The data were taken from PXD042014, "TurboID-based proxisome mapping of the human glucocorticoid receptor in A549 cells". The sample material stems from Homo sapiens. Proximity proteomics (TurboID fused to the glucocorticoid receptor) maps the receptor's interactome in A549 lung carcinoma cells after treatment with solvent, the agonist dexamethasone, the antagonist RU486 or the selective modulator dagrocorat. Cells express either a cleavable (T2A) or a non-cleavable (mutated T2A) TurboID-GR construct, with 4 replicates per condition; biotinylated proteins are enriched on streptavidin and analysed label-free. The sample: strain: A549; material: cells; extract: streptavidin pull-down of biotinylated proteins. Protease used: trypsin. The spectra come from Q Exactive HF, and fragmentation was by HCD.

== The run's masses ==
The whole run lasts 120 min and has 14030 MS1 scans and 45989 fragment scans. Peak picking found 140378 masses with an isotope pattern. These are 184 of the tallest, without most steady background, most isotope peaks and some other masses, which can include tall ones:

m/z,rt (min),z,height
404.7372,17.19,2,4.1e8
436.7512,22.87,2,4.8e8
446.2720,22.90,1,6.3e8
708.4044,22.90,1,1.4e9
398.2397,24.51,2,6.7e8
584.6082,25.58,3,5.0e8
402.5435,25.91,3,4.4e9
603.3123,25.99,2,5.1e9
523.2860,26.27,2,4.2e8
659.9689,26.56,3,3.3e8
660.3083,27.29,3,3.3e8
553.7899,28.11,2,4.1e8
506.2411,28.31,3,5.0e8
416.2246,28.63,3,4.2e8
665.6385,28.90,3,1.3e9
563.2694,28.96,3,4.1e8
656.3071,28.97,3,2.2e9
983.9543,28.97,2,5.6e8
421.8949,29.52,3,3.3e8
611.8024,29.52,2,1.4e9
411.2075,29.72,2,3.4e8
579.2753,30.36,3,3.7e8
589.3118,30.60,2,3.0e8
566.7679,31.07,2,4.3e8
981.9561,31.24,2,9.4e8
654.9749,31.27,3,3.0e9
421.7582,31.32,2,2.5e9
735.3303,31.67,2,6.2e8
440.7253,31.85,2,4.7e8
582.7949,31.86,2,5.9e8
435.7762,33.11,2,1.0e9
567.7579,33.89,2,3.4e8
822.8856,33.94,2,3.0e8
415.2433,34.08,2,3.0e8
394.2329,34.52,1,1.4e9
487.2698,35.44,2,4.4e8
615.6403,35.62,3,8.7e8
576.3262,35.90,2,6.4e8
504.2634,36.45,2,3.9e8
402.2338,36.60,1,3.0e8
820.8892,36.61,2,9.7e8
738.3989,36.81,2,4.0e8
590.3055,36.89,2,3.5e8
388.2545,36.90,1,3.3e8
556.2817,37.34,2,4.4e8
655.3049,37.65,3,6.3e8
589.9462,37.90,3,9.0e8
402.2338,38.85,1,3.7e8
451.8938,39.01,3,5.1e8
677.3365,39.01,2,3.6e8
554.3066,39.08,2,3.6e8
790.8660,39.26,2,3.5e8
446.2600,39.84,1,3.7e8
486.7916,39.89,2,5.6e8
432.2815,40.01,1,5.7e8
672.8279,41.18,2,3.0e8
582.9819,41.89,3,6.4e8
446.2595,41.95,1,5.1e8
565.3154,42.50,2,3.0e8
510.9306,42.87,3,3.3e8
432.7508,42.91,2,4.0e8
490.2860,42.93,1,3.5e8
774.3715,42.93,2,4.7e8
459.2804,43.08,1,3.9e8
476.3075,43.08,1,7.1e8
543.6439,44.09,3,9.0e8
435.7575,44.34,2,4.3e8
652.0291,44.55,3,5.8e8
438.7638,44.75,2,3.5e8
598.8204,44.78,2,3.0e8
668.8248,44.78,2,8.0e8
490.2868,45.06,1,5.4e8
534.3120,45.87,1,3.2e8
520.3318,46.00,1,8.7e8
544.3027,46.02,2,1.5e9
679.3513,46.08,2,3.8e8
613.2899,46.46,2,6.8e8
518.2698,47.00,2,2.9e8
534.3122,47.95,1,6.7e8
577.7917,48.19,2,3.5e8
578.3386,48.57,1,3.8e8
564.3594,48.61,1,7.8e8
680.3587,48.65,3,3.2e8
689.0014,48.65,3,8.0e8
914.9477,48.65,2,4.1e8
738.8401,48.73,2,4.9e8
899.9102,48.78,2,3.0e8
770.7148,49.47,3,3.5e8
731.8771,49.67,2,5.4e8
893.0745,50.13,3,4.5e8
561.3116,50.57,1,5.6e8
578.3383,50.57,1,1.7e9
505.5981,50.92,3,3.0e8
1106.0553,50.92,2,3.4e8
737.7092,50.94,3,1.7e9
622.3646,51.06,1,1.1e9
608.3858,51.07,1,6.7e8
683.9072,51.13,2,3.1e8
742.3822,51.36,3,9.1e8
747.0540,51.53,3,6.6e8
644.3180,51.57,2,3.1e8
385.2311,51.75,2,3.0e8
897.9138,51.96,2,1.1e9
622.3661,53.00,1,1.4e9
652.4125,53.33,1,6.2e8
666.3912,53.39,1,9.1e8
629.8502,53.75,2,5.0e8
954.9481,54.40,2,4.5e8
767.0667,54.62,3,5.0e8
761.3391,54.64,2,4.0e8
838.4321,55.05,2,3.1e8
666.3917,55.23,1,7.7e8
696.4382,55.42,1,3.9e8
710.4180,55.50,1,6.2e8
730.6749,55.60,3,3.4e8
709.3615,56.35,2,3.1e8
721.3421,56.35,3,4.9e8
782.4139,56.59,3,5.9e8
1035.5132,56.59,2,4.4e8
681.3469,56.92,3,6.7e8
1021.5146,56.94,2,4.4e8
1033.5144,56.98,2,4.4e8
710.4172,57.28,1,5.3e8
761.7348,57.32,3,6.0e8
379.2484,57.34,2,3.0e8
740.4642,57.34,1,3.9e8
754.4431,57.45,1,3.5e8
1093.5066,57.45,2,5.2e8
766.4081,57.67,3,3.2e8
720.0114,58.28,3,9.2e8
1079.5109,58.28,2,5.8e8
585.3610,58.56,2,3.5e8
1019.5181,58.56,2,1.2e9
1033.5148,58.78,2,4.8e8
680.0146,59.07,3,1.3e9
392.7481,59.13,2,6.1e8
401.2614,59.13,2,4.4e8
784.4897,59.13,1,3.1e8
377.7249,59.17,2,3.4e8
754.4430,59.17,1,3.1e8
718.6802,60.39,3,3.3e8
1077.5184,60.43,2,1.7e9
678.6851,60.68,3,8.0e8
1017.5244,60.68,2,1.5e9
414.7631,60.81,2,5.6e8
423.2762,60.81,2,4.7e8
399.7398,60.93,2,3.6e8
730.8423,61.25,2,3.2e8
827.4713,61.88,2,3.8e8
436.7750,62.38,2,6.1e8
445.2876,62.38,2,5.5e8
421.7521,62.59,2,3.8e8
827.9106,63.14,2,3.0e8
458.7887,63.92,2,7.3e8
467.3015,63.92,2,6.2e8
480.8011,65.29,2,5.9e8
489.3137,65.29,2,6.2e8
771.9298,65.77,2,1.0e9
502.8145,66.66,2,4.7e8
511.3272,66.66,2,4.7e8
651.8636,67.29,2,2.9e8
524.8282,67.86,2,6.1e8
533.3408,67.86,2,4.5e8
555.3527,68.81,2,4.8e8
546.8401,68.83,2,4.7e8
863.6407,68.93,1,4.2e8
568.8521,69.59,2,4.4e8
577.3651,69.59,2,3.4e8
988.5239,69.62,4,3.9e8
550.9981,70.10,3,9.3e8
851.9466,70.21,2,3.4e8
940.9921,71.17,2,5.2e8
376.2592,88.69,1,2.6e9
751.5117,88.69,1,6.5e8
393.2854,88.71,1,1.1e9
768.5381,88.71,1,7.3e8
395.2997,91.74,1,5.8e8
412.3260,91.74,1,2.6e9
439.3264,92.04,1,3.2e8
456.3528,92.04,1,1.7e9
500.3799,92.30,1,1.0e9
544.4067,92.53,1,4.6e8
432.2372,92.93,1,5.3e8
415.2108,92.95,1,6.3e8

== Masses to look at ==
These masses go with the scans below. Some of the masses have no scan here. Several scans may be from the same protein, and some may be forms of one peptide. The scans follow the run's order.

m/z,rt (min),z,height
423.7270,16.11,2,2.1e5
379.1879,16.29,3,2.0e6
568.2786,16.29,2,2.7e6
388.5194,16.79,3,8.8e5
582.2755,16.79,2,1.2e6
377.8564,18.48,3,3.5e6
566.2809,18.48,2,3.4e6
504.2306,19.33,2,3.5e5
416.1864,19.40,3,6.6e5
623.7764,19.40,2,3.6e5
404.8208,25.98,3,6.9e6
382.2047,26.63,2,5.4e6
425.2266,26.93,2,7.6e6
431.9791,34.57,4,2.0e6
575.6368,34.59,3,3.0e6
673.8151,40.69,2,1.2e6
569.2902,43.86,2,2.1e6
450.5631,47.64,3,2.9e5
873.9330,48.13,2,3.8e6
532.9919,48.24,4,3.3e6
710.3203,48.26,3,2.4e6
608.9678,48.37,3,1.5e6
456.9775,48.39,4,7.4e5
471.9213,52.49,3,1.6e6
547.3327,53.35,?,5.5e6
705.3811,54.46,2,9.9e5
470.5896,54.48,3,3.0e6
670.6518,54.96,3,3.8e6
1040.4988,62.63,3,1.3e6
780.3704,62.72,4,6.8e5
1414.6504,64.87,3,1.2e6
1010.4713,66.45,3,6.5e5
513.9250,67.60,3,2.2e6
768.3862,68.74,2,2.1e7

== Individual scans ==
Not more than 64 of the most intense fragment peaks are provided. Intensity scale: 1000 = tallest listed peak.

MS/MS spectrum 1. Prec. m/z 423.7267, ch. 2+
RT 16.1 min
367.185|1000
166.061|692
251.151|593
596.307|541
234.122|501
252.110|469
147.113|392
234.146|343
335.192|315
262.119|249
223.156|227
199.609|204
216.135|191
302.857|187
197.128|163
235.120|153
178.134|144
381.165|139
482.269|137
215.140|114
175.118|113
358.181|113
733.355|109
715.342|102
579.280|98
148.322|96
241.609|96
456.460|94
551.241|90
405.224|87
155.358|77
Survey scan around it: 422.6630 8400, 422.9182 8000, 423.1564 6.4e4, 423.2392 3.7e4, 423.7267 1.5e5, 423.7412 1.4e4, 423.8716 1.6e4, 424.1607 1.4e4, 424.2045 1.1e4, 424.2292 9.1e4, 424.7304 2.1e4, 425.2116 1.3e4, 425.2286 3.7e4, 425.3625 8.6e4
Possible peptides:
1. IHNFTSK (99%)
Source protein: Activity-dependent neuroprotector homeobox protein (ADNP, Q9H2P0)
Fragment ions: 147.113 -> y1, 216.135 -> y2-18, 223.156 -> a2, 234.146 -> y2, 251.151 -> b2, 252.110 -> HN internal, 262.119 -> NF internal, 335.192 -> y3, 358.181 -> y6-18(2+), 367.185 -> y6(2+), 482.269 -> y4, 579.280 -> y5-17, 596.307 -> y5, 715.342 -> y6-18, 733.355 -> y6

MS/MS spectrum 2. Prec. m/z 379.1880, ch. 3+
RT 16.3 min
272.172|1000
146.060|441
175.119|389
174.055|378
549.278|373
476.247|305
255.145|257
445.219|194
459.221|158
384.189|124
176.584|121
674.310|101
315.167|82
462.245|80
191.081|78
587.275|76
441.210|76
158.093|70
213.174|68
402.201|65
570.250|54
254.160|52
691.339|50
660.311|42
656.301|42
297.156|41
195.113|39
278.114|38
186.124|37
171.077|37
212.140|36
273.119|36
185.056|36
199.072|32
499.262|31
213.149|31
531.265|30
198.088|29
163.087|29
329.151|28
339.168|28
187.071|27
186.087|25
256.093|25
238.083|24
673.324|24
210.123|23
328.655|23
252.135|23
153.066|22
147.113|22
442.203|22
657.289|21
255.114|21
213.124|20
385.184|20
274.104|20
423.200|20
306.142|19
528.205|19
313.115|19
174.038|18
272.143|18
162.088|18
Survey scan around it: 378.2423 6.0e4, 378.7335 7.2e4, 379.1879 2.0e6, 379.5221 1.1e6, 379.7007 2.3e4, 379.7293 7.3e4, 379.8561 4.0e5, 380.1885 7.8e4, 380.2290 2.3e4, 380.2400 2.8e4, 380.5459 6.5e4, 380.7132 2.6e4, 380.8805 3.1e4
Possible peptides:
1. KGESGQSW(kyn)PR (90%)
Source protein: Prostaglandin E synthase 3 (PTGES3, Q15185)
Fragment ions: 158.093 -> y1-17, 175.119 -> y1, 186.087 -> GQ internal, 186.124 -> b2, 187.071 -> GE internal, 254.160 -> y2-18, 255.145 -> y2-17, 256.093 -> GES-18 internal, 272.172 -> y2, 273.119 -> SGQ internal, 274.104 -> GES internal, 278.114 -> SW(kyn) internal, 297.156 -> b3-18, 315.167 -> b3, 328.655 -> b7-18(2+), 329.151 -> b7-17(2+), 339.168 -> y5(2+), 384.189 -> b4-18, 402.201 -> b4, 441.210 -> b5-18, 445.219 -> y3-17, 459.221 -> b5, 462.245 -> y3, 531.265 -> y4-18, 549.278 -> y4, 570.250 -> b6-17, 587.275 -> b6, 656.301 -> b7-18, 657.289 -> b7-17, 660.311 -> y5-17, 674.310 -> b7

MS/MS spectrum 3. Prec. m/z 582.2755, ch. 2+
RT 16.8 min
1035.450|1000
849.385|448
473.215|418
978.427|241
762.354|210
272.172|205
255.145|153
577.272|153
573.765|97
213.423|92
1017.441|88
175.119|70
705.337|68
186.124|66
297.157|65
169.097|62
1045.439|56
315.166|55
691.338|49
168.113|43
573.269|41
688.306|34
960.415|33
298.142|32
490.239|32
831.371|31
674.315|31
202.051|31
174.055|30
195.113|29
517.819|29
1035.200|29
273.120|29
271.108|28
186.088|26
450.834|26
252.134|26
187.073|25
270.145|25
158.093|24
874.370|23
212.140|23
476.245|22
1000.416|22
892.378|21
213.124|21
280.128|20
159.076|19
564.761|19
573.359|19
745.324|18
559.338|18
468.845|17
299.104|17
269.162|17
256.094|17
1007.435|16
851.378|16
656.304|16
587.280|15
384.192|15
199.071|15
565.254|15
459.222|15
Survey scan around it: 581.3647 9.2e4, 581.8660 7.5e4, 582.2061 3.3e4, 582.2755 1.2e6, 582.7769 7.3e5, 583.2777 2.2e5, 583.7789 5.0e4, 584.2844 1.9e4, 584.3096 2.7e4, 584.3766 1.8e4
Against scan 2, this peptide measures about 27.99 Da heavier. The peaks in common include that scan's b2, b3, b5, b6, b7, y1 and y2. Shifted by that mass: scan 2's y3 to 490.239, y4 to 577.272.
Possible peptides:
1. KGESGQSW(diox)PR (90%)
Source protein: Prostaglandin E synthase 3 (PTGES3, Q15185)
Fragment ions: 158.093 -> y1-17, 159.076 -> GE-28 internal, 168.113 -> b2-18, 169.097 -> b2-17, 175.119 -> y1, 186.088 -> GQ internal, 186.124 -> b2, 187.073 -> GE internal, 255.145 -> y2-17, 272.172 -> y2, 273.120 -> SGQ internal, 297.157 -> b3-18, 298.142 -> b3-17, 315.166 -> b3, 384.192 -> b4-18, 459.222 -> b5, 473.215 -> y3-17, 490.239 -> y3, 573.269 -> precursor-18(2+), 573.765 -> precursor-17(2+), 577.272 -> y4, 587.280 -> b6, 656.304 -> b7-18, 674.315 -> b7, 688.306 -> y5-17, 705.337 -> y5, 745.324 -> y6-17, 762.354 -> y6, 831.371 -> y7-18, 849.385 -> y7, 874.370 -> b8-18, 892.378 -> b8, 960.415 -> y8-18, 978.427 -> y8, 1017.441 -> y9-18, 1035.450 -> y9

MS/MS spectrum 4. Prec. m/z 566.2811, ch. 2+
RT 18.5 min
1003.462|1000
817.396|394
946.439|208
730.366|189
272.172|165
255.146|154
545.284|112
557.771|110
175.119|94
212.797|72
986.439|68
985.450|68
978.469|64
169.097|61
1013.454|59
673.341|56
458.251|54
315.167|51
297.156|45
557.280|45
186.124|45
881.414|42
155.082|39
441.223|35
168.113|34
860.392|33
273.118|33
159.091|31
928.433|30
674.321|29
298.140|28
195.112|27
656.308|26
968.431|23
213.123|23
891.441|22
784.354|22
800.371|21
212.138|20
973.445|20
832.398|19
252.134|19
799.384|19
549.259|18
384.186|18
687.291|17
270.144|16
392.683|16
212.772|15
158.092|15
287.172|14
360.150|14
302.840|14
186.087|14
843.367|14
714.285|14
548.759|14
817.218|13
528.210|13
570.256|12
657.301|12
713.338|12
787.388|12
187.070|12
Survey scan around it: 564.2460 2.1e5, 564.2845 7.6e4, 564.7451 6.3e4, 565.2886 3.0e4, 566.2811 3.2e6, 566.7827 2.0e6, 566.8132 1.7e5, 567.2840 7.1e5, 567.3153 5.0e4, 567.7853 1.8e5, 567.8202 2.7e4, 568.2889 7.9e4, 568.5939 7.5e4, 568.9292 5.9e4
Compared with scan 2, the neutral mass is about 3.99 Da lighter. Recurring here: that scan's b2, b3, y1 and y2. Shifted by that mass: that scan's y3 to 458.251, y4 to 545.284.
Possible peptides:
1. KGESGQSWPR (99%)
Source protein: Prostaglandin E synthase 3 (PTGES3, Q15185)
Fragment ions: 158.092 -> y1-17, 159.091 -> imm(W), 168.113 -> b2-18, 169.097 -> b2-17, 175.119 -> y1, 186.087 -> GQ internal, 186.124 -> b2, 187.070 -> GE internal, 255.146 -> y2-17, 272.172 -> y2, 273.118 -> SGQ internal, 287.172 -> a3, 297.156 -> b3-18, 298.140 -> b3-17, 315.167 -> b3, 360.150 -> SGQS internal, 384.186 -> b4-18, 441.223 -> y3-17, 458.251 -> y3, 545.284 -> y4, 557.280 -> precursor-18(2+), 557.771 -> precursor-17(2+), 570.256 -> b6-17, 673.341 -> y5, 713.338 -> y6-17, 730.366 -> y6, 799.384 -> y7-18, 800.371 -> y7-17, 817.396 -> y7, 832.398 -> a8, 843.367 -> b8-17, 860.392 -> b8, 928.433 -> y8-18, 946.439 -> y8, 985.450 -> y9-18, 986.439 -> y9-17, 1003.462 -> y9

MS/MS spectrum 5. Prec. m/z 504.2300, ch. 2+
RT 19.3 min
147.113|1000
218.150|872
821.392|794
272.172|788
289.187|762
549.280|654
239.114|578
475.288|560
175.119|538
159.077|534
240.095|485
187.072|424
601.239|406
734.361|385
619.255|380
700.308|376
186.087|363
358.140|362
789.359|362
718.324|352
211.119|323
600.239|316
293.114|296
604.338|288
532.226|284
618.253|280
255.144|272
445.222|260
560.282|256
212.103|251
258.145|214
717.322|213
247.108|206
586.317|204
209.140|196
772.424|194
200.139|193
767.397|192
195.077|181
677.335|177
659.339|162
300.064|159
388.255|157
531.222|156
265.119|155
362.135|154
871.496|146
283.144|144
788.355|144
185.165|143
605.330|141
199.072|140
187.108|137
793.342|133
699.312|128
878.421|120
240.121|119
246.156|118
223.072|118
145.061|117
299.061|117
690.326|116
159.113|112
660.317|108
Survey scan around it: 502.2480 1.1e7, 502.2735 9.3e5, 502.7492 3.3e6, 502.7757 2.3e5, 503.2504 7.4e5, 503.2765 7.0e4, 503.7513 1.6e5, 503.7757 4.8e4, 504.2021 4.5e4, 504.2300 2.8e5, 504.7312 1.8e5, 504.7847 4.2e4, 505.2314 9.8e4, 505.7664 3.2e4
Relative to scan 2, this peptide measures about 128.10 Da lighter. The peaks in common include that scan's y1, y2 and y4. Shifted by that mass: scan 2's b3 to 187.072 (b2 here).
Possible peptides:
1. GESGQSW(kyn)PR (90%)
Source protein: Prostaglandin E synthase 3 (PTGES3, Q15185)
Fragment ions: 159.077 -> a2, 175.119 -> y1, 187.072 -> b2, 255.144 -> y2-17, 272.172 -> y2, 445.222 -> y3-17, 549.280 -> y4, 660.317 -> y5-17, 677.335 -> y5, 734.361 -> y6, 821.392 -> y7

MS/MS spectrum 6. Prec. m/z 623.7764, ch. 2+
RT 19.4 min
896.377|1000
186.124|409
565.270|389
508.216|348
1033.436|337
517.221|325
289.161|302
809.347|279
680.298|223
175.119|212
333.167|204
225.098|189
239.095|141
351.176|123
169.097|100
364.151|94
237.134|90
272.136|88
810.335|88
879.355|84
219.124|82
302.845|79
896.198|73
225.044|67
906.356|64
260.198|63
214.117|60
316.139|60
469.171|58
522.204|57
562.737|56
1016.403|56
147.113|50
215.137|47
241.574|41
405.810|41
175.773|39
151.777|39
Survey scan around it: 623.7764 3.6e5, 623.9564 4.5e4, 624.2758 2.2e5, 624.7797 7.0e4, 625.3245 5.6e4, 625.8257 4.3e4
Possible peptides:
1. NVHSEDFENR (99%)
Source protein: Activity-dependent neuroprotector homeobox protein (ADNP, Q9H2P0)
Fragment ions: 175.119 -> y1, 186.124 -> a2, 214.117 -> b2, 225.098 -> HS internal, 237.134 -> VH internal, 272.136 -> y2-17, 289.161 -> y2, 333.167 -> b3-18, 351.176 -> b3, 469.171 -> HSED internal, 508.216 -> y8-18(2+), 517.221 -> y8(2+), 565.270 -> y4, 680.298 -> y5, 809.347 -> y6, 879.355 -> y7-17, 896.377 -> y7, 1016.403 -> y8-17, 1033.436 -> y8

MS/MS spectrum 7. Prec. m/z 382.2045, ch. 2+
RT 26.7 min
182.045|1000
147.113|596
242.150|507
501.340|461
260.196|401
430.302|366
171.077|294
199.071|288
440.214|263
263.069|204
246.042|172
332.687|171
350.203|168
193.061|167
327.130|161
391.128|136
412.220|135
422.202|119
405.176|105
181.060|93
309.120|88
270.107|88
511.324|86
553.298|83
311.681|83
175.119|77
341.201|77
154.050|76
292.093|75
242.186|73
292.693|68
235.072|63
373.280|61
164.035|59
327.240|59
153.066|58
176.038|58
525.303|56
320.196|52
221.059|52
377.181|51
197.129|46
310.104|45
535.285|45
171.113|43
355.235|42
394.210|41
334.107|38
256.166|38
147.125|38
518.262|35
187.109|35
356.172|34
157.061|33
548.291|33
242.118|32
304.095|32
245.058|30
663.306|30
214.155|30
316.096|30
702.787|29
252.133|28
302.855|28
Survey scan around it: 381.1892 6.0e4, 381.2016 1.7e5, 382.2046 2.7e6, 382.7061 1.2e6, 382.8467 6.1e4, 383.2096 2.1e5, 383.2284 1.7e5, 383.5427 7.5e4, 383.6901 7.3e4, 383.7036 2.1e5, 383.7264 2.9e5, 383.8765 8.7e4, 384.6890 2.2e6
Possible peptides:
1. DM(ox)AGLLK (80%)
Source protein: Pyruvate carboxylase, mitochondrial (PC, P11498), if the peptide is right
Fragment ions: 147.113 -> y1, 199.071 -> b2-64, 235.072 -> a2, 242.150 -> AGL internal, 242.186 -> y2-18, 245.058 -> b2-18, 260.196 -> y2, 263.069 -> b2, 270.107 -> b3-64, 316.096 -> b3-18, 327.130 -> b4-64, 334.107 -> b3, 350.203 -> precursor-64(2+), 355.235 -> AGLL internal, 373.280 -> y3, 391.128 -> b4, 430.302 -> y4, 440.214 -> b5-64, 501.340 -> y5, 553.298 -> b6-64

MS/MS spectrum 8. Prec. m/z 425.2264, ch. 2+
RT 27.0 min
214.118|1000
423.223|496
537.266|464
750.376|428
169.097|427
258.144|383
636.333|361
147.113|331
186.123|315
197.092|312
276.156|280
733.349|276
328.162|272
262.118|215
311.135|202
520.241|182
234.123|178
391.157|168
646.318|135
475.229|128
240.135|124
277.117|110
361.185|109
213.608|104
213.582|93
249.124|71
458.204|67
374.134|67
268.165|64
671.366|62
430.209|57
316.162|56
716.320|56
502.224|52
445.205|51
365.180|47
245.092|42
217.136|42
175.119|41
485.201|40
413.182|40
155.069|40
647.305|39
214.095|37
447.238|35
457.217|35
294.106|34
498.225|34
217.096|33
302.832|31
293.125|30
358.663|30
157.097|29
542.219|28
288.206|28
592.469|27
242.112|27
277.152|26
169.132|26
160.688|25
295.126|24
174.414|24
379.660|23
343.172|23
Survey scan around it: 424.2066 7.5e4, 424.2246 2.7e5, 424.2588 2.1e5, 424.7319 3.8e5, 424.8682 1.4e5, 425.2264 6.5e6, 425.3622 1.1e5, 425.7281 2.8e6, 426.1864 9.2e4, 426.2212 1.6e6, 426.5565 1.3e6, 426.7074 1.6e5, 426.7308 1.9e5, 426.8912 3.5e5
Possible peptides:
1. VNVNFEK (99%)
Source protein: Prostaglandin E synthase 3 (PTGES3, Q15185)
Fragment ions: 147.113 -> y1, 186.123 -> a2, 197.092 -> b2-17, 214.118 -> b2, 234.123 -> NF-28 internal, 249.124 -> FE-28 internal, 258.144 -> y2-18, 262.118 -> NF internal, 276.156 -> y2, 277.117 -> FE internal, 328.162 -> NVN internal, 361.185 -> VNF internal, 391.157 -> NFE internal, 423.223 -> y3, 475.229 -> NVNF internal, 520.241 -> y4-17, 537.266 -> y4, 636.333 -> y5, 733.349 -> y6-17, 750.376 -> y6

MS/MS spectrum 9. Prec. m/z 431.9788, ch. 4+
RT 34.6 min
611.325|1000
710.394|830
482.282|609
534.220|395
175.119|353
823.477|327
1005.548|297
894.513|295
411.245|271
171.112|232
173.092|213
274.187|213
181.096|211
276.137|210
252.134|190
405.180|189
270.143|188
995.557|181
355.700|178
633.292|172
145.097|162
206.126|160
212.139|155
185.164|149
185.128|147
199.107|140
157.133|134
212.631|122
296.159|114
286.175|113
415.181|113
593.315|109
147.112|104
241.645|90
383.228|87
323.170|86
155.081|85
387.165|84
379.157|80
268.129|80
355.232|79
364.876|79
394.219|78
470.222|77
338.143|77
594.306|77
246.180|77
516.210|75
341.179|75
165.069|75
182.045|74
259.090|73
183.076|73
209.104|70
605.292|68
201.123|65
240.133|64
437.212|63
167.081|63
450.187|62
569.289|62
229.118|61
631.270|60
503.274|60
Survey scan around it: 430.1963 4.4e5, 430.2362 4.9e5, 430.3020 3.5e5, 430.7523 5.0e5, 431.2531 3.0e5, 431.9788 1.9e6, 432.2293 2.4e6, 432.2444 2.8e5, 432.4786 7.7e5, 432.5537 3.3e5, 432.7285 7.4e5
Possible peptides:
1. M(ox)KEEVPTALVEAHVR (99%)
Source protein: SWI/SNF complex subunit SMARCC2 (SMARCC2, Q8TAQ2)
Fragment ions: 145.097 -> TA-28 internal, 155.081 -> TA-18 internal, 157.133 -> AL-28 internal, 171.112 -> PT-28 internal, 173.092 -> TA internal, 175.119 -> y1, 181.096 -> PT-18 internal, 185.128 -> AL internal, 199.107 -> PT internal, 201.123 -> EV-28 internal, 206.126 -> y3(2+), 209.104 -> AH internal, 212.139 -> b2-64, 229.118 -> EV internal, 241.645 -> y4(2+), 252.134 -> PTA-18 internal, 259.090 -> EE internal, 270.143 -> PTA internal, 274.187 -> y2, 276.137 -> b2, 286.175 -> TAL internal, 338.143 -> EAH internal, 341.179 -> b3-64, 355.700 -> y6(2+), 364.876 -> y10(3+), 383.228 -> PTAL internal, 387.165 -> b3-18, 394.219 -> y3-17, 405.180 -> b3, 411.245 -> y3, 437.212 -> VEAH internal, 470.222 -> b4-64, 482.282 -> y4, 516.210 -> b4-18, 534.220 -> b4, 569.289 -> b5-64, 593.315 -> y5-18, 605.292 -> a5, 611.325 -> y5, 633.292 -> b5, 710.394 -> y6, 823.477 -> y7, 894.513 -> y8, 995.557 -> y9

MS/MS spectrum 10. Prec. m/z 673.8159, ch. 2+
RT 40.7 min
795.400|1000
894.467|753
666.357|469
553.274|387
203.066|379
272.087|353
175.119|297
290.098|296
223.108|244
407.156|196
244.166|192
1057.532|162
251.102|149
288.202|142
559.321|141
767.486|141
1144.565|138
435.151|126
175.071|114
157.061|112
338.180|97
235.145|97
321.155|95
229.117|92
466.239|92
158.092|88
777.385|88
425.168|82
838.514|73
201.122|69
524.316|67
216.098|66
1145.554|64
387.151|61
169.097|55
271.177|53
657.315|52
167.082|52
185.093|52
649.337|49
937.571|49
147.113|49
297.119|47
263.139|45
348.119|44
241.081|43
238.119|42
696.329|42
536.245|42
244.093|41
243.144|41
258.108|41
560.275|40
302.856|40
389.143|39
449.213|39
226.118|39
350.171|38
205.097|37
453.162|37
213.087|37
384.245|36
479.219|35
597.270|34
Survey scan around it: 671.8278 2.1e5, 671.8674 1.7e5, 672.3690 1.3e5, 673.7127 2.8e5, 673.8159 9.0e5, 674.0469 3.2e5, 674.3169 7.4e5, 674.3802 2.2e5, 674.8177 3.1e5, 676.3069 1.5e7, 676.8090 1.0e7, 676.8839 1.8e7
Possible peptides:
1. SDSYVELSQYR (99%)
Source protein: Nuclear cap-binding protein subunit 2 (NCBP2, P52298)
Fragment ions: 158.092 -> y1-17, 175.071 -> a2, 175.119 -> y1, 201.122 -> LS internal, 203.066 -> b2, 216.098 -> SQ internal, 223.108 -> SY-28 internal, 229.117 -> VE internal, 235.145 -> YV-28 internal, 251.102 -> SY internal, 263.139 -> YV internal, 272.087 -> b3-18, 290.098 -> b3, 321.155 -> y2-17, 338.180 -> y2, 350.171 -> SYV internal, 425.168 -> a4, 435.151 -> b4-18, 449.213 -> y3-17, 453.162 -> b4, 466.239 -> y3, 536.245 -> y4-17, 553.274 -> y4, 666.357 -> y5, 777.385 -> y6-18, 795.400 -> y6, 894.467 -> y7, 1057.532 -> y8, 1144.565 -> y9

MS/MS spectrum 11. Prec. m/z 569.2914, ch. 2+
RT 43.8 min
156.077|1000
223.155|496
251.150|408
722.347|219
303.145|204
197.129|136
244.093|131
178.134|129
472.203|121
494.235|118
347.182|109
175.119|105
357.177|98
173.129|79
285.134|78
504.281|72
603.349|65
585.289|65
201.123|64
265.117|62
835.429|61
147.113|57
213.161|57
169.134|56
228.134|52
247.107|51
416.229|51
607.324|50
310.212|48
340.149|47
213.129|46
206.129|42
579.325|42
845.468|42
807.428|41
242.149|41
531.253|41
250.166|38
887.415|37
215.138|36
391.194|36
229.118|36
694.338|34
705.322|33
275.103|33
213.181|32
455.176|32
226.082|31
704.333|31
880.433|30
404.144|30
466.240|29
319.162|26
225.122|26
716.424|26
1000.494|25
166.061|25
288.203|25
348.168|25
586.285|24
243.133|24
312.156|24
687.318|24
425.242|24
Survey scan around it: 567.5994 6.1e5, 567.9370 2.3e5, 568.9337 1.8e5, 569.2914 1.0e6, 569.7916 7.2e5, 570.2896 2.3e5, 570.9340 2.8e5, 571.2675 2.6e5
Possible peptides:
1. HLNEIDLFH (90%)
Source protein: Prostaglandin E synthase 3 (PTGES3, Q15185)
Fragment ions: 156.077 -> y1, 201.123 -> ID-28 internal, 215.138 -> EI-28 internal, 223.155 -> a2, 225.122 -> EI-18 internal, 226.082 -> NE-18 internal, 228.134 -> LN internal, 229.118 -> ID internal, 243.133 -> EI internal, 244.093 -> NE internal, 251.150 -> b2, 285.134 -> y2-18, 303.145 -> y2, 347.182 -> b3-18, 348.168 -> b3-17, 357.177 -> LNE internal, 416.229 -> y3, 466.240 -> a4, 472.203 -> NEID internal, 494.235 -> b4, 531.253 -> y4, 579.325 -> a5, 607.324 -> b5, 704.333 -> b6-18, 705.322 -> b6-17, 722.347 -> b6, 835.429 -> b7

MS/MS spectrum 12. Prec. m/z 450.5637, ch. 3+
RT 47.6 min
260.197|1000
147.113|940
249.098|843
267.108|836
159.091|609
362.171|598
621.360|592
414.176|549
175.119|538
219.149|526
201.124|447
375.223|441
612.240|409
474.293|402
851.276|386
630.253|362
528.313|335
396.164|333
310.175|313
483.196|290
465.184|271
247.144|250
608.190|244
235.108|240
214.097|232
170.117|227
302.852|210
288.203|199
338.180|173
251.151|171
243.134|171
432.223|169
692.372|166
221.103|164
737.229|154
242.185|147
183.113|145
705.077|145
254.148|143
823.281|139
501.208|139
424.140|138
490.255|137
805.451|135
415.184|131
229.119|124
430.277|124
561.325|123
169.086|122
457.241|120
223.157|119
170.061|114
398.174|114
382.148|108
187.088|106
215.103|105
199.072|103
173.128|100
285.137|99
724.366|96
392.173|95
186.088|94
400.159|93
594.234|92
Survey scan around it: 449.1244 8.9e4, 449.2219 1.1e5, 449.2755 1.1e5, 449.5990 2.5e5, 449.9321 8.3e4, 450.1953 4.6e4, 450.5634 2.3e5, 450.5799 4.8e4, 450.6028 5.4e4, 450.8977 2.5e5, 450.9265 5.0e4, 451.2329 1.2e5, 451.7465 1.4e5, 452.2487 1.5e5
Possible peptides:
1. EHFSEVFVDLK (99%)
Source protein: 5'-3' exoribonuclease 1 (XRN1, Q8IZH2)
Fragment ions: 147.113 -> y1, 201.124 -> EV-28 internal, 215.103 -> VD internal, 219.149 -> VF-28 internal, 229.119 -> EV internal, 235.108 -> FS internal, 242.185 -> y2-18, 247.144 -> VF internal, 249.098 -> b2-18, 260.197 -> y2, 267.108 -> b2, 285.137 -> HF internal, 362.171 -> FVD internal, 375.223 -> y3, 396.164 -> b3-18, 414.176 -> b3, 474.293 -> y4, 483.196 -> b4-18, 501.208 -> b4, 612.240 -> b5-18, 621.360 -> y5, 630.253 -> b5

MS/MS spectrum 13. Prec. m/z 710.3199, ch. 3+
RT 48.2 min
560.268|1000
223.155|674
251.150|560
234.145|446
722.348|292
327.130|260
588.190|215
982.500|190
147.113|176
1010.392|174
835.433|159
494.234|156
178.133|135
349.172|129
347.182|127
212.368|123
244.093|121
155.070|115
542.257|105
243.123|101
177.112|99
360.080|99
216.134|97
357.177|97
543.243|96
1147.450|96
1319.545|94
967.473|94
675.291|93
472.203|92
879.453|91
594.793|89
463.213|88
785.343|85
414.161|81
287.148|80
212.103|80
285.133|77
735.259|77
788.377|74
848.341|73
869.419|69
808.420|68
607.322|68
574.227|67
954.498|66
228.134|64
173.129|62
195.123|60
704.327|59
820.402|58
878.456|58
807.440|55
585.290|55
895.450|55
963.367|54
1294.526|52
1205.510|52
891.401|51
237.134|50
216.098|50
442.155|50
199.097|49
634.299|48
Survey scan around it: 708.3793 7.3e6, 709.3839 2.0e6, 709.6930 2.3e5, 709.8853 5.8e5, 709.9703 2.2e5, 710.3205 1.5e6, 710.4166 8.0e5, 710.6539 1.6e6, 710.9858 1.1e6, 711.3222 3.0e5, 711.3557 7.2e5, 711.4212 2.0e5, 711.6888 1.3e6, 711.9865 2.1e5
Against scan 11, this peptide measures about 991.37 Da heavier. Shared peaks include scan 11's b2, b4, b5, b6 and b7. Moved by the same mass: that scan's y1 to 1147.450 (y9 here), y2 to 1294.526 (y10 here).
Possible peptides:
1. HLNEIDLFHC(cys)IDPNDSK (90%)
Source protein: Prostaglandin E synthase 3 (PTGES3, Q15185)
Fragment ions: 147.113 -> y1, 212.103 -> PN internal, 216.098 -> NE-28 internal, 216.134 -> y2-18, 223.155 -> a2, 228.134 -> LN internal, 234.145 -> y2, 244.093 -> NE internal, 251.150 -> b2, 285.133 -> FH internal, 327.130 -> DPN internal, 347.182 -> b3-18, 349.172 -> y3, 357.177 -> LNE internal, 360.080 -> HC(cys) internal, 414.161 -> PNDS internal, 442.155 -> DPND internal, 463.213 -> y4, 472.203 -> NEID internal, 494.234 -> b4, 542.257 -> y5-18, 543.243 -> y5-17, 560.268 -> y5, 574.227 -> y9(2+), 588.190 -> HC(cys)ID internal, 607.322 -> b5, 675.291 -> y6, 722.348 -> b6, 785.343 -> b12(2+), 788.377 -> y7, 807.440 -> a7, 835.433 -> b7, 954.498 -> a8, 982.500 -> b8, 1010.392 -> y8, 1147.450 -> y9, 1294.526 -> y10

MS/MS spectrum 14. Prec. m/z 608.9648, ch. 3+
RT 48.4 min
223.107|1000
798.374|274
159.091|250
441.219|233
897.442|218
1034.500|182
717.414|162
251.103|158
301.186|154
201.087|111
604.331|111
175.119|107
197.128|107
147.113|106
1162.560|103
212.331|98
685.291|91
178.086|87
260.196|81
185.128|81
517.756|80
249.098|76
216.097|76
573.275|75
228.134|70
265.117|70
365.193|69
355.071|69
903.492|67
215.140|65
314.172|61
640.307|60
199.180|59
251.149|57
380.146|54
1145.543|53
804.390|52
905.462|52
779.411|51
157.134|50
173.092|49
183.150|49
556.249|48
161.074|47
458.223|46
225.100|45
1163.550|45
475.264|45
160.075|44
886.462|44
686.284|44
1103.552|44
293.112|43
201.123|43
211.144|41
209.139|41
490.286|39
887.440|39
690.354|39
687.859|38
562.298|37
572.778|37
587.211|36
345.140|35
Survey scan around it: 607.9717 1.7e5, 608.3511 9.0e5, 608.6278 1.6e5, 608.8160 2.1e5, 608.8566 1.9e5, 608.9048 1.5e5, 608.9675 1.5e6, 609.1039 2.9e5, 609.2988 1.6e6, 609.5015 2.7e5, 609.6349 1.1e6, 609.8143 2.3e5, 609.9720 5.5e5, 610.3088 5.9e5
Possible peptides:
1. SYEALVQHVIEDHER (99%)
Source protein: Activity-dependent neuroprotector homeobox protein (ADNP, Q9H2P0)
Fragment ions: 157.134 -> AL-28 internal, 173.092 -> EA-28 internal, 175.119 -> y1, 185.128 -> AL internal, 201.087 -> EA internal, 223.107 -> a2, 228.134 -> VQ internal, 251.103 -> b2, 265.117 -> YE-28 internal, 293.112 -> YE internal, 314.172 -> EAL internal, 365.193 -> VQH internal, 380.146 -> b3, 441.219 -> y3, 517.756 -> y8(2+), 556.249 -> y4, 562.298 -> b10-17(2+), 572.778 -> y9-18(2+), 573.275 -> y9-17(2+), 685.291 -> y5, 687.859 -> y11(2+), 798.374 -> y6, 897.442 -> y7, 1034.500 -> y8, 1145.543 -> y9-17, 1162.560 -> y9

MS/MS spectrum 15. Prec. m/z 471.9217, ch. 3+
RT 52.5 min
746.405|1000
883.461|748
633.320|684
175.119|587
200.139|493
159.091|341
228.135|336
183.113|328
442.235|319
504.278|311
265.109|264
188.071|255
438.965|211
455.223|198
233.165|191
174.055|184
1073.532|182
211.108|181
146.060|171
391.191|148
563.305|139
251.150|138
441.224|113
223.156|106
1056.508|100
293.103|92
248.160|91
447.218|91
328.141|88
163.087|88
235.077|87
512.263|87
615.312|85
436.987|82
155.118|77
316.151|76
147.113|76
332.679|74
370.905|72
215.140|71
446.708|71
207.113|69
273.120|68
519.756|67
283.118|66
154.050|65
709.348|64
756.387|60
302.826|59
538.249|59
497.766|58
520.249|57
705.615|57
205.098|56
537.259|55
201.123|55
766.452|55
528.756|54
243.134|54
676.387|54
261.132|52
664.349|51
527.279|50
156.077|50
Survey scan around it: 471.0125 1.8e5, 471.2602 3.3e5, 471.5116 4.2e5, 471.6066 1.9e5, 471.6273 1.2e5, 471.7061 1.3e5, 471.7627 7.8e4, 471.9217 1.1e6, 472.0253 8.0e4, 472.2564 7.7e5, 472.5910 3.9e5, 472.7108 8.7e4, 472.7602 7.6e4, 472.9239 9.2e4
Possible peptides:
1. INLW(kyn)HLEITDR (90%)
Source protein: Serine/threonine-protein phosphatase 2A 55 kDa regulatory subunit B alpha isoform (PPP2R2A, P63151) (or a close relative)
Fragment ions: 159.091 -> imm(W), 175.119 -> y1, 200.139 -> a2, 211.108 -> b2-17, 215.140 -> IT internal, 223.156 -> HL-28 internal, 228.135 -> b2, 243.134 -> LE internal, 251.150 -> HL internal, 273.120 -> y2-17, 328.141 -> W(kyn)H internal, 391.191 -> y3, 441.224 -> LW(kyn)H internal, 442.235 -> y7(2+), 504.278 -> y4, 528.756 -> y8-17(2+), 615.312 -> y5-18, 633.320 -> y5, 746.405 -> y6, 883.461 -> y7, 1056.508 -> y8-17, 1073.532 -> y8

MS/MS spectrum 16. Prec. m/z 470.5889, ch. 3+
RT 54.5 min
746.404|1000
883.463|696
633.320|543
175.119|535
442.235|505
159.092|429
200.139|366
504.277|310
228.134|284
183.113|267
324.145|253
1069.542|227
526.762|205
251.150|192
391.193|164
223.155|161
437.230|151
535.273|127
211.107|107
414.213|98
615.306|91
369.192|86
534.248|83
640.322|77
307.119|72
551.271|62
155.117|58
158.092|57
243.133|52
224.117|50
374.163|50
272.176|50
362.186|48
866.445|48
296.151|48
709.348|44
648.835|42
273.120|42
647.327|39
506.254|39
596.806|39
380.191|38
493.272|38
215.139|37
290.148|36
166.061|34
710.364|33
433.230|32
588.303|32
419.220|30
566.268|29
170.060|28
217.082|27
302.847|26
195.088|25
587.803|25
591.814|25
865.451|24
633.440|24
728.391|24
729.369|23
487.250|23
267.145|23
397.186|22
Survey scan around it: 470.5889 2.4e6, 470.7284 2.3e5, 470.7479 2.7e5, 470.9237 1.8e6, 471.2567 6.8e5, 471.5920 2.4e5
Relative to scan 15, the neutral mass is about 4.00 Da lighter. The peaks in common include scan 15's b2, y1, y3, y4, y5, y6, y7 and y7(2+). Shifted by that mass: scan 15's y8 to 1069.542.
Possible peptides:
1. INLWHLEITDR (99%)
Source protein: Serine/threonine-protein phosphatase 2A 55 kDa regulatory subunit B alpha isoform (PPP2R2A, P63151) (or a close relative)
Fragment ions: 158.092 -> y1-17, 159.092 -> imm(W), 175.119 -> y1, 200.139 -> a2, 211.107 -> b2-17, 215.139 -> IT internal, 217.082 -> TD internal, 223.155 -> HL-28 internal, 228.134 -> b2, 243.133 -> LE internal, 251.150 -> HL internal, 273.120 -> y2-17, 290.148 -> y2, 296.151 -> WH-28 internal, 324.145 -> WH internal, 374.163 -> y3-17, 380.191 -> HLE internal, 391.193 -> y3, 414.213 -> NLW internal, 433.230 -> y7-18(2+), 437.230 -> LWH internal, 442.235 -> y7(2+), 487.250 -> y4-17, 504.277 -> y4, 526.762 -> y8-17(2+), 535.273 -> y8(2+), 551.271 -> NLWH internal, 566.268 -> WHLE internal, 591.814 -> y9(2+), 615.306 -> y5-18, 633.320 -> y5, 640.322 -> y10-17(2+), 647.327 -> b5-17, 648.835 -> y10(2+), 728.391 -> y6-18, 746.404 -> y6, 865.451 -> y7-18, 866.445 -> y7-17, 883.463 -> y7, 1069.542 -> y8

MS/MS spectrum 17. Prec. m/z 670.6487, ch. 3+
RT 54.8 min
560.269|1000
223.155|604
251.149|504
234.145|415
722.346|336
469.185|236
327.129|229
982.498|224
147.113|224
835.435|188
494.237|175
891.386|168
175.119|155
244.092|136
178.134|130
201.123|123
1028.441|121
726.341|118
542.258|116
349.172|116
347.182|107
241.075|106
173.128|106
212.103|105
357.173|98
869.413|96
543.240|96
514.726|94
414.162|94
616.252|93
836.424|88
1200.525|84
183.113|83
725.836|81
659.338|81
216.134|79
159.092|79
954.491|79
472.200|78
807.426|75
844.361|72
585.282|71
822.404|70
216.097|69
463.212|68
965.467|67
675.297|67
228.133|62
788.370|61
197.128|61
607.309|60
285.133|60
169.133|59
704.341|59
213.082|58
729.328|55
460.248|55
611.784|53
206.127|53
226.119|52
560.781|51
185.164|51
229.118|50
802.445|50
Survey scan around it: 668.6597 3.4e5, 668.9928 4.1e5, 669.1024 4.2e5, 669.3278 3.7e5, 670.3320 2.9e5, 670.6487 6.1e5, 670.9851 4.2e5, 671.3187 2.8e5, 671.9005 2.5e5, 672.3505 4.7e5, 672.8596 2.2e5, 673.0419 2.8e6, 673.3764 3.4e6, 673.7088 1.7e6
Relative to scan 13, the neutral mass is about 119.01 Da lighter. Recurring here: scan 13's b8, y1, y2, y3, y4, y5, y6 and y7. Shifted by that mass, divided by the ion's charge: scan 13's b12(2+) to 725.836, y8 to 891.386, y9 to 1028.441, y9(2+) to 514.726.
Possible peptides:
1. HLNEIDLFHCIDPNDSK (99%)
Source protein: Prostaglandin E synthase 3 (PTGES3, Q15185)
Fragment ions: 147.113 -> y1, 201.123 -> ID-28 internal, 212.103 -> PN internal, 213.082 -> HC-28 internal, 216.097 -> NE-28 internal, 216.134 -> y2-18, 223.155 -> a2, 228.133 -> LN internal, 229.118 -> ID internal, 234.145 -> y2, 241.075 -> HC internal, 244.092 -> NE internal, 251.149 -> b2, 285.133 -> FH internal, 327.129 -> DPN internal, 347.182 -> b3-18, 349.172 -> y3, 414.162 -> PNDS internal, 463.212 -> y4, 469.185 -> HCID internal, 472.200 -> NEID internal, 494.237 -> b4, 514.726 -> y9(2+), 542.258 -> y5-18, 543.240 -> y5-17, 560.269 -> y5, 607.309 -> b5, 611.784 -> b10(2+), 675.297 -> y6, 704.341 -> b6-18, 722.346 -> b6, 725.836 -> b12(2+), 726.341 -> b12(2+) iso1, 788.370 -> y7, 835.435 -> b7, 891.386 -> y8, 965.467 -> b8-17, 982.498 -> b8, 1028.441 -> y9

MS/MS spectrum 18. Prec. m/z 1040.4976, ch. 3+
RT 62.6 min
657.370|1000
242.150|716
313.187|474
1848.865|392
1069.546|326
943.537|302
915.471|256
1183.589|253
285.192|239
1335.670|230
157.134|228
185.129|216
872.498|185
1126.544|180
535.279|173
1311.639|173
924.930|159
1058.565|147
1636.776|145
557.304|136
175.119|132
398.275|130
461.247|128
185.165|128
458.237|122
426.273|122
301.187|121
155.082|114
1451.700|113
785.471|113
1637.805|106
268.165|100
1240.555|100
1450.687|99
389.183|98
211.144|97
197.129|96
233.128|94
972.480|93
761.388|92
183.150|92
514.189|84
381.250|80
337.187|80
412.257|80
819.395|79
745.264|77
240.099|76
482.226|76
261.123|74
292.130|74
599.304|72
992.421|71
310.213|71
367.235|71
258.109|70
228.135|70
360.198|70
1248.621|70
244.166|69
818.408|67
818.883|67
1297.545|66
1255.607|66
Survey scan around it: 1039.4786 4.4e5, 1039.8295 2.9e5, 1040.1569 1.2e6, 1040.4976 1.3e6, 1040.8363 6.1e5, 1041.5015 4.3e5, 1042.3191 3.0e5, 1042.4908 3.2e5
Possible peptides:
1. ALGALVDSCAPGLCPDWDSW(kyn)DASKPVTNAR (90%)
Source protein: Filamin-A (FLNA, P21333)
Fragment ions: 155.082 -> PG internal, 157.134 -> a2, 175.119 -> y1, 185.129 -> b2, 197.129 -> PV internal, 242.150 -> b3, 268.165 -> PGL internal, 285.192 -> a4, 313.187 -> b4, 360.198 -> y3, 398.275 -> a5, 412.257 -> SKPV internal, 426.273 -> b5, 461.247 -> y4, 657.370 -> y6, 785.471 -> y7, 818.883 -> y14(2+), 872.498 -> y8, 924.930 -> y16(2+), 943.537 -> y9, 1058.565 -> y10, 1240.555 -> y23(2+), 1248.621 -> y11, 1335.670 -> y12, 1450.687 -> y13, 1451.700 -> y13 iso1, 1636.776 -> y14, 1848.865 -> y16

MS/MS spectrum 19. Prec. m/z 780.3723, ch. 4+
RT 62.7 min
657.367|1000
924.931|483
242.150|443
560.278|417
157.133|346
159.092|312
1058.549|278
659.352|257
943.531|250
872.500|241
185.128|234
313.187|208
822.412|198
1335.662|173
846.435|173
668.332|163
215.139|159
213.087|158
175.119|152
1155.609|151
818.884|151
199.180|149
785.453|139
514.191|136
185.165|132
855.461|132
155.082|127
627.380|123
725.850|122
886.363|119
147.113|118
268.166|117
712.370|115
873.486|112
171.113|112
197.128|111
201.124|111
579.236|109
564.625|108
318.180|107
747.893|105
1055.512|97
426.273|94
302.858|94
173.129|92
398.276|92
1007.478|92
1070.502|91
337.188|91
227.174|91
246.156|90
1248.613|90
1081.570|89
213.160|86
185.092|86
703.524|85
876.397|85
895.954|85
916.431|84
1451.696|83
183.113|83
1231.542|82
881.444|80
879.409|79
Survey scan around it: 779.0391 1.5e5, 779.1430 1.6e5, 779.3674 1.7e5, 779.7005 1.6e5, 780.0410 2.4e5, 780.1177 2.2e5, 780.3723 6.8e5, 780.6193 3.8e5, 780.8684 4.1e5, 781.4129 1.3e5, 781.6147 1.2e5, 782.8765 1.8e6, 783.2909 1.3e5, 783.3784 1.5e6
Possible peptides:
1. ALGALVDSCAPGLCPDWDSWDASKPVTNAR picked at isotope +3 (90%)
Source protein: Filamin-A (FLNA, P21333)
Fragment ions: 157.133 -> a2, 159.092 -> imm(W), 175.119 -> y1, 185.128 -> b2, 242.150 -> b3, 246.156 -> y2, 268.166 -> PGL internal, 313.187 -> b4, 398.276 -> a5, 426.273 -> b5, 514.191 -> PDWD internal, 657.367 -> y6, 855.461 -> y8-17, 872.500 -> y8, 943.531 -> y9, 1055.512 -> b12, 1058.549 -> y10

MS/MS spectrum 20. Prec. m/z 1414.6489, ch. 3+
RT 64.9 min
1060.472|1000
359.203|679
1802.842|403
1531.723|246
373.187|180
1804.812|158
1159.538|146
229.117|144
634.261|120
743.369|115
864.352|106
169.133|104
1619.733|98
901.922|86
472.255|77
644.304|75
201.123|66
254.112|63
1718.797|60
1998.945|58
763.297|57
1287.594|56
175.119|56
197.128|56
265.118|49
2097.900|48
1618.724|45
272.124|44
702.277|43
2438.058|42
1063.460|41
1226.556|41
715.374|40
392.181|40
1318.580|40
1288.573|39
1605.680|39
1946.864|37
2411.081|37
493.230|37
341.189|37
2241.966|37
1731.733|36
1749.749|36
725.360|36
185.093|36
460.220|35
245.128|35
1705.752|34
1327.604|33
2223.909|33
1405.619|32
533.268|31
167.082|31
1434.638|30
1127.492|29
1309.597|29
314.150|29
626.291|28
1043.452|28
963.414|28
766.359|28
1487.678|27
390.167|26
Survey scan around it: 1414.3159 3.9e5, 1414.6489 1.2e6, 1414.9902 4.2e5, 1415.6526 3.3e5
Possible peptides:
1. VEYTPYEEGLHSVDVTYDGSPVPSSPFQVPVTEGCDPSR picked at isotope +2 (99%)
Source protein: Filamin-A (FLNA, P21333)
Fragment ions: 167.082 -> SP-18 internal, 169.133 -> PV-28 internal, 175.119 -> y1, 185.093 -> SP internal, 197.128 -> PV internal, 201.123 -> a2, 229.117 -> b2, 245.128 -> y2-17, 254.112 -> PSS-18 internal, 265.118 -> YT internal, 272.124 -> PSS internal, 341.189 -> y3-18, 359.203 -> y3, 373.187 -> PFQ internal, 390.167 -> PYE internal, 392.181 -> b3, 460.220 -> SPFQ internal, 472.255 -> PFQV internal, 493.230 -> b4, 634.261 -> y6, 644.304 -> y12(2+), 763.297 -> y7, 766.359 -> y14(2+), 864.352 -> y8, 901.922 -> y17(2+), 963.414 -> y9, 1043.452 -> y10-17, 1060.472 -> y10, 1159.538 -> y11, 1287.594 -> y12, 1318.580 -> b11, 1405.619 -> b12, 1531.723 -> y14, 1618.724 -> y15, 1619.733 -> b14, 1705.752 -> y16, 1718.797 -> b15, 1802.842 -> y17, 1998.945 -> y19, 2097.900 -> b18, 2241.966 -> b20, 2438.058 -> b22

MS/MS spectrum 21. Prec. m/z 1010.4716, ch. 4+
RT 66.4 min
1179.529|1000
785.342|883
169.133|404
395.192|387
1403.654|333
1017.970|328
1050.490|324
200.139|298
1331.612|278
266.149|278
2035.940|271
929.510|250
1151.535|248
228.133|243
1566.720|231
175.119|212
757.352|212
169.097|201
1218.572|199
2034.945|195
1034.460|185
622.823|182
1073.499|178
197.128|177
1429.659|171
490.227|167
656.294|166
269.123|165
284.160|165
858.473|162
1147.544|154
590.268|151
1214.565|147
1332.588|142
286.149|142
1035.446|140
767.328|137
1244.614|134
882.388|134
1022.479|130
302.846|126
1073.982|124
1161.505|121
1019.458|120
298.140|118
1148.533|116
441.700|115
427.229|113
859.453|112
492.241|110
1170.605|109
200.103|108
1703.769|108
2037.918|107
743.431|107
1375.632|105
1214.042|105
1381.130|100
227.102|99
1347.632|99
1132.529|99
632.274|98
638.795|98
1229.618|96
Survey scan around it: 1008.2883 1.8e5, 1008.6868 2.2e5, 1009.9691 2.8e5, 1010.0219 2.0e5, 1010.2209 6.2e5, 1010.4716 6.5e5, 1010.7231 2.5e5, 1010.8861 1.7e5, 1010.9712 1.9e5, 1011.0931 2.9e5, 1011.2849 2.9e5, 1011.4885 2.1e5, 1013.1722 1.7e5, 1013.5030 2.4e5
Possible peptides:
1. ERPGSEEPPAEPVSFYTQPFSHYGQALCVSFPQPCR picked at isotope +1 (45%)
2. ERPGSEEPPAEPVSFYTQPFSHYGQ(deam)ALCVSFPQPCR (25%)
3. ERPGSEEPPAEPVSFYTQPFSHYGQALCVSFPQ(deam)PCR (10%)
Source protein: Aminopeptidase B (RNPEP, Q9H4A4)
Fragment ions for the leading candidate: 175.119 -> y1, 266.149 -> PPA internal, 269.123 -> b2-17, 284.160 -> PVS internal, 286.149 -> b2, 298.140 -> PAE internal, 395.192 -> EPPA internal, 441.700 -> b8(2+), 490.227 -> b9(2+), 590.268 -> b11(2+), 638.795 -> b12(2+), 656.294 -> b6, 757.352 -> a7, 767.328 -> b7-18, 785.342 -> b7, 882.388 -> b8, 1019.458 -> y9-17, 1050.490 -> b10, 1132.529 -> y10-17, 1151.535 -> a11, 1161.505 -> b11-18, 1179.529 -> b11, 1331.612 -> y12-17, 1375.632 -> b13

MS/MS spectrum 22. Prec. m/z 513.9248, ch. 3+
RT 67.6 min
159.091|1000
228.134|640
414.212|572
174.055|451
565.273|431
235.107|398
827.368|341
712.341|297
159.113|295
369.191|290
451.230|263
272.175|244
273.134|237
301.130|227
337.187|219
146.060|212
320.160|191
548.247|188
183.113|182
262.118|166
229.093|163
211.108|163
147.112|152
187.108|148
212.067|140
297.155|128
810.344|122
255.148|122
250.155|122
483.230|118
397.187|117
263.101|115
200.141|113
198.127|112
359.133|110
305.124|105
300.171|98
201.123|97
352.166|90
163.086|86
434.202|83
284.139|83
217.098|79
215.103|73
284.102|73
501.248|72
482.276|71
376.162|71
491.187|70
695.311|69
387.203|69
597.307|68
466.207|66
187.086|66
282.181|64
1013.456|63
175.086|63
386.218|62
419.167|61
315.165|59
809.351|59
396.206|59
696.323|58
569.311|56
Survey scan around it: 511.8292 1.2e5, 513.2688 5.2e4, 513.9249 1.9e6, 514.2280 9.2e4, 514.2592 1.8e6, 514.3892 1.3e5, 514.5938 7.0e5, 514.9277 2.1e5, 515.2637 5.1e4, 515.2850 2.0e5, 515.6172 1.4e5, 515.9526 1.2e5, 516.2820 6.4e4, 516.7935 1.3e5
Possible peptides:
1. LNWLSVDFNNW(kyn)K (90%)
Source protein: Prostaglandin E synthase 3 (PTGES3, Q15185)
Fragment ions: 147.112 -> y1, 159.091 -> imm(W), 159.113 -> SV-28 internal, 183.113 -> LS-18 internal, 187.108 -> SV internal, 200.141 -> a2, 201.123 -> LS internal, 211.108 -> b2-17, 215.103 -> VD internal, 228.134 -> b2, 229.093 -> NN internal, 235.107 -> DF-28 internal, 262.118 -> FN internal, 263.101 -> DF internal, 272.175 -> WL-28 internal, 273.134 -> NW-28 internal, 300.171 -> WL internal, 301.130 -> NW internal, 305.124 -> NW(kyn) internal, 320.160 -> y2-17, 337.187 -> y2, 369.191 -> WLS-18 internal, 376.162 -> FNN internal, 386.218 -> a3, 387.203 -> WLS internal, 396.206 -> b3-18, 397.187 -> b3-17, 414.212 -> b3, 419.167 -> NNW(kyn) internal, 434.202 -> y3-17, 451.230 -> y3, 491.187 -> DFNN internal, 501.248 -> NWLS internal, 548.247 -> y4-17, 565.273 -> y4, 597.307 -> b5-17, 695.311 -> y5-17, 712.341 -> y5, 809.351 -> y6-18, 810.344 -> y6-17, 827.368 -> y6

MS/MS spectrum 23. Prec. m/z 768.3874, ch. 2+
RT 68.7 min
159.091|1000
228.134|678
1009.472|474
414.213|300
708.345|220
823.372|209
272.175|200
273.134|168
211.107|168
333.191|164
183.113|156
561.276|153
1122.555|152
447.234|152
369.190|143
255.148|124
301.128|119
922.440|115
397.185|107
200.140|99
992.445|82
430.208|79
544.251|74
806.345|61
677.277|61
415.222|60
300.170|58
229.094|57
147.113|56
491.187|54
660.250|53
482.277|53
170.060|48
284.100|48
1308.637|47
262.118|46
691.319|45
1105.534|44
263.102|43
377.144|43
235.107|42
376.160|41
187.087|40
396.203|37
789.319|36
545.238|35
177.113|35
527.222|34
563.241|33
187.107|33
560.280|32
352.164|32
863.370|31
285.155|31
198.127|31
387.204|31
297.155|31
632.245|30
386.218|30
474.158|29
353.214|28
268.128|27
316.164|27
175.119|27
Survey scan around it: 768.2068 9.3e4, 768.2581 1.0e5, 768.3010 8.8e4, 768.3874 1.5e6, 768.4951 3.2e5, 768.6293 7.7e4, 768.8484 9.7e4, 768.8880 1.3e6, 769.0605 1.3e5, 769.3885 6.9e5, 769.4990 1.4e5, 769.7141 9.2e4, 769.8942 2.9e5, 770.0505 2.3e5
Against scan 22, the neutral mass is about 3.99 Da lighter. Shared peaks include scan 22's b2, b3 and y1. Shifted by that mass: scan 22's y2 to 333.191, y3 to 447.234, y4 to 561.276, y5 to 708.345, y6 to 823.372.
Possible peptides:
1. LNWLSVDFNNWK (99%)
Source protein: Prostaglandin E synthase 3 (PTGES3, Q15185)
Fragment ions: 147.113 -> y1, 159.091 -> imm(W), 187.107 -> SV internal, 200.140 -> a2, 211.107 -> b2-17, 228.134 -> b2, 229.094 -> NN internal, 235.107 -> DF-28 internal, 262.118 -> FN internal, 263.102 -> DF internal, 272.175 -> WL-28 internal, 273.134 -> NW-28 internal, 300.170 -> WL internal, 301.128 -> NW internal, 316.164 -> y2-17, 333.191 -> y2, 369.190 -> WLS-18 internal, 376.160 -> FNN internal, 377.144 -> DFN internal, 386.218 -> a3, 387.204 -> WLS internal, 396.203 -> b3-18, 397.185 -> b3-17, 414.213 -> b3, 430.208 -> y3-17, 447.234 -> y3, 491.187 -> DFNN internal, 544.251 -> y4-17, 561.276 -> y4, 691.319 -> y5-17, 708.345 -> y5, 806.345 -> y6-17, 823.372 -> y6, 922.440 -> y7, 992.445 -> y8-17, 1009.472 -> y8, 1105.534 -> y9-17, 1122.555 -> y9, 1308.637 -> y10

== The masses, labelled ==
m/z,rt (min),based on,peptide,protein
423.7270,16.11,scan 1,IHNFTSK,ADNP
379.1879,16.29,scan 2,KGESGQSW(kyn)PR,PTGES3
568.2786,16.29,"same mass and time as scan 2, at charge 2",KGESGQSW(kyn)PR,PTGES3
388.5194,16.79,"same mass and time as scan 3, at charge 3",KGESGQSW(diox)PR,PTGES3
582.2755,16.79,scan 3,KGESGQSW(diox)PR,PTGES3
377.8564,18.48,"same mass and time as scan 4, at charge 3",KGESGQSWPR,PTGES3
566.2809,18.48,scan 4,KGESGQSWPR,PTGES3
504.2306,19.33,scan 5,GESGQSW(kyn)PR,PTGES3
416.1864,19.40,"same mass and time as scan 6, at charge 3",NVHSEDFENR,ADNP
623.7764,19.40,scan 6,NVHSEDFENR,ADNP
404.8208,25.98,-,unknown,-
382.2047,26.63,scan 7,DM(ox)AGLLK (uncertain),"PC, if the peptide is right"
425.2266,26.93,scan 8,VNVNFEK,PTGES3
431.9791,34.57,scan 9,M(ox)KEEVPTALVEAHVR,SMARCC2
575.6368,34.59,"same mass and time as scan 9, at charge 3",M(ox)KEEVPTALVEAHVR,SMARCC2
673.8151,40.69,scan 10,SDSYVELSQYR,NCBP2
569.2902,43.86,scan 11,HLNEIDLFH,PTGES3
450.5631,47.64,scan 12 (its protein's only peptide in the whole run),EHFSEVFVDLK,XRN1 (rests on one peptide)
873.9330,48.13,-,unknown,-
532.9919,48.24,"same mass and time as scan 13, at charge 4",HLNEIDLFHC(cys)IDPNDSK,PTGES3
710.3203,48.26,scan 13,HLNEIDLFHC(cys)IDPNDSK,PTGES3
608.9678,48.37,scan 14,SYEALVQHVIEDHER,ADNP
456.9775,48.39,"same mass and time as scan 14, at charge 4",SYEALVQHVIEDHER,ADNP
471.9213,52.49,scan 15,INLW(kyn)HLEITDR,PPP2R2A (or a close relative)
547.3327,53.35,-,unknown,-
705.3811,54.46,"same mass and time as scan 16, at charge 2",INLWHLEITDR,PPP2R2A (or a close relative)
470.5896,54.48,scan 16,INLWHLEITDR,PPP2R2A (or a close relative)
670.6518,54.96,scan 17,HLNEIDLFHCIDPNDSK,PTGES3
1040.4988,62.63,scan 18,ALGALVDSCAPGLCPDWDSW(kyn)DASKPVTNAR,FLNA
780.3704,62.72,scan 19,ALGALVDSCAPGLCPDWDSWDASKPVTNAR picked at isotope +3,FLNA
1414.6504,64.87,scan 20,VEYTPYEEGLHSVDVTYDGSPVPSSPFQVPVTEGCDPSR picked at isotope +2,FLNA
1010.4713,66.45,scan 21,ERPGSEEPPAEPVSFYTQPFSHYGQALCVSFPQPCR picked at isotope +1 (modification uncertain),RNPEP
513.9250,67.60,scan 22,LNWLSVDFNNW(kyn)K,PTGES3
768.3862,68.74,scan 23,LNWLSVDFNNWK,PTGES3

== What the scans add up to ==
- Scans 1, 6 and 14: 3 peptides of Activity-dependent neuroprotector homeobox protein (ADNP, Q9H2P0). These scans cover residues 95-104, 232-246 and 484-490 of its 1102 residues.
- Scans 2, 3, 4, 5, 8, 11, 13, 17, 22 and 23: 6 peptides of Prostaglandin E synthase 3 (PTGES3, Q15185). These scans cover residues 27-33, 49-65, 79-88 and 96-107 of its 160 residues.
- Scans 18, 19 and 20: 2 peptides of Filamin-A (FLNA, P21333). These scans cover residues 197-226 and 1319-1357 of its 2647 residues.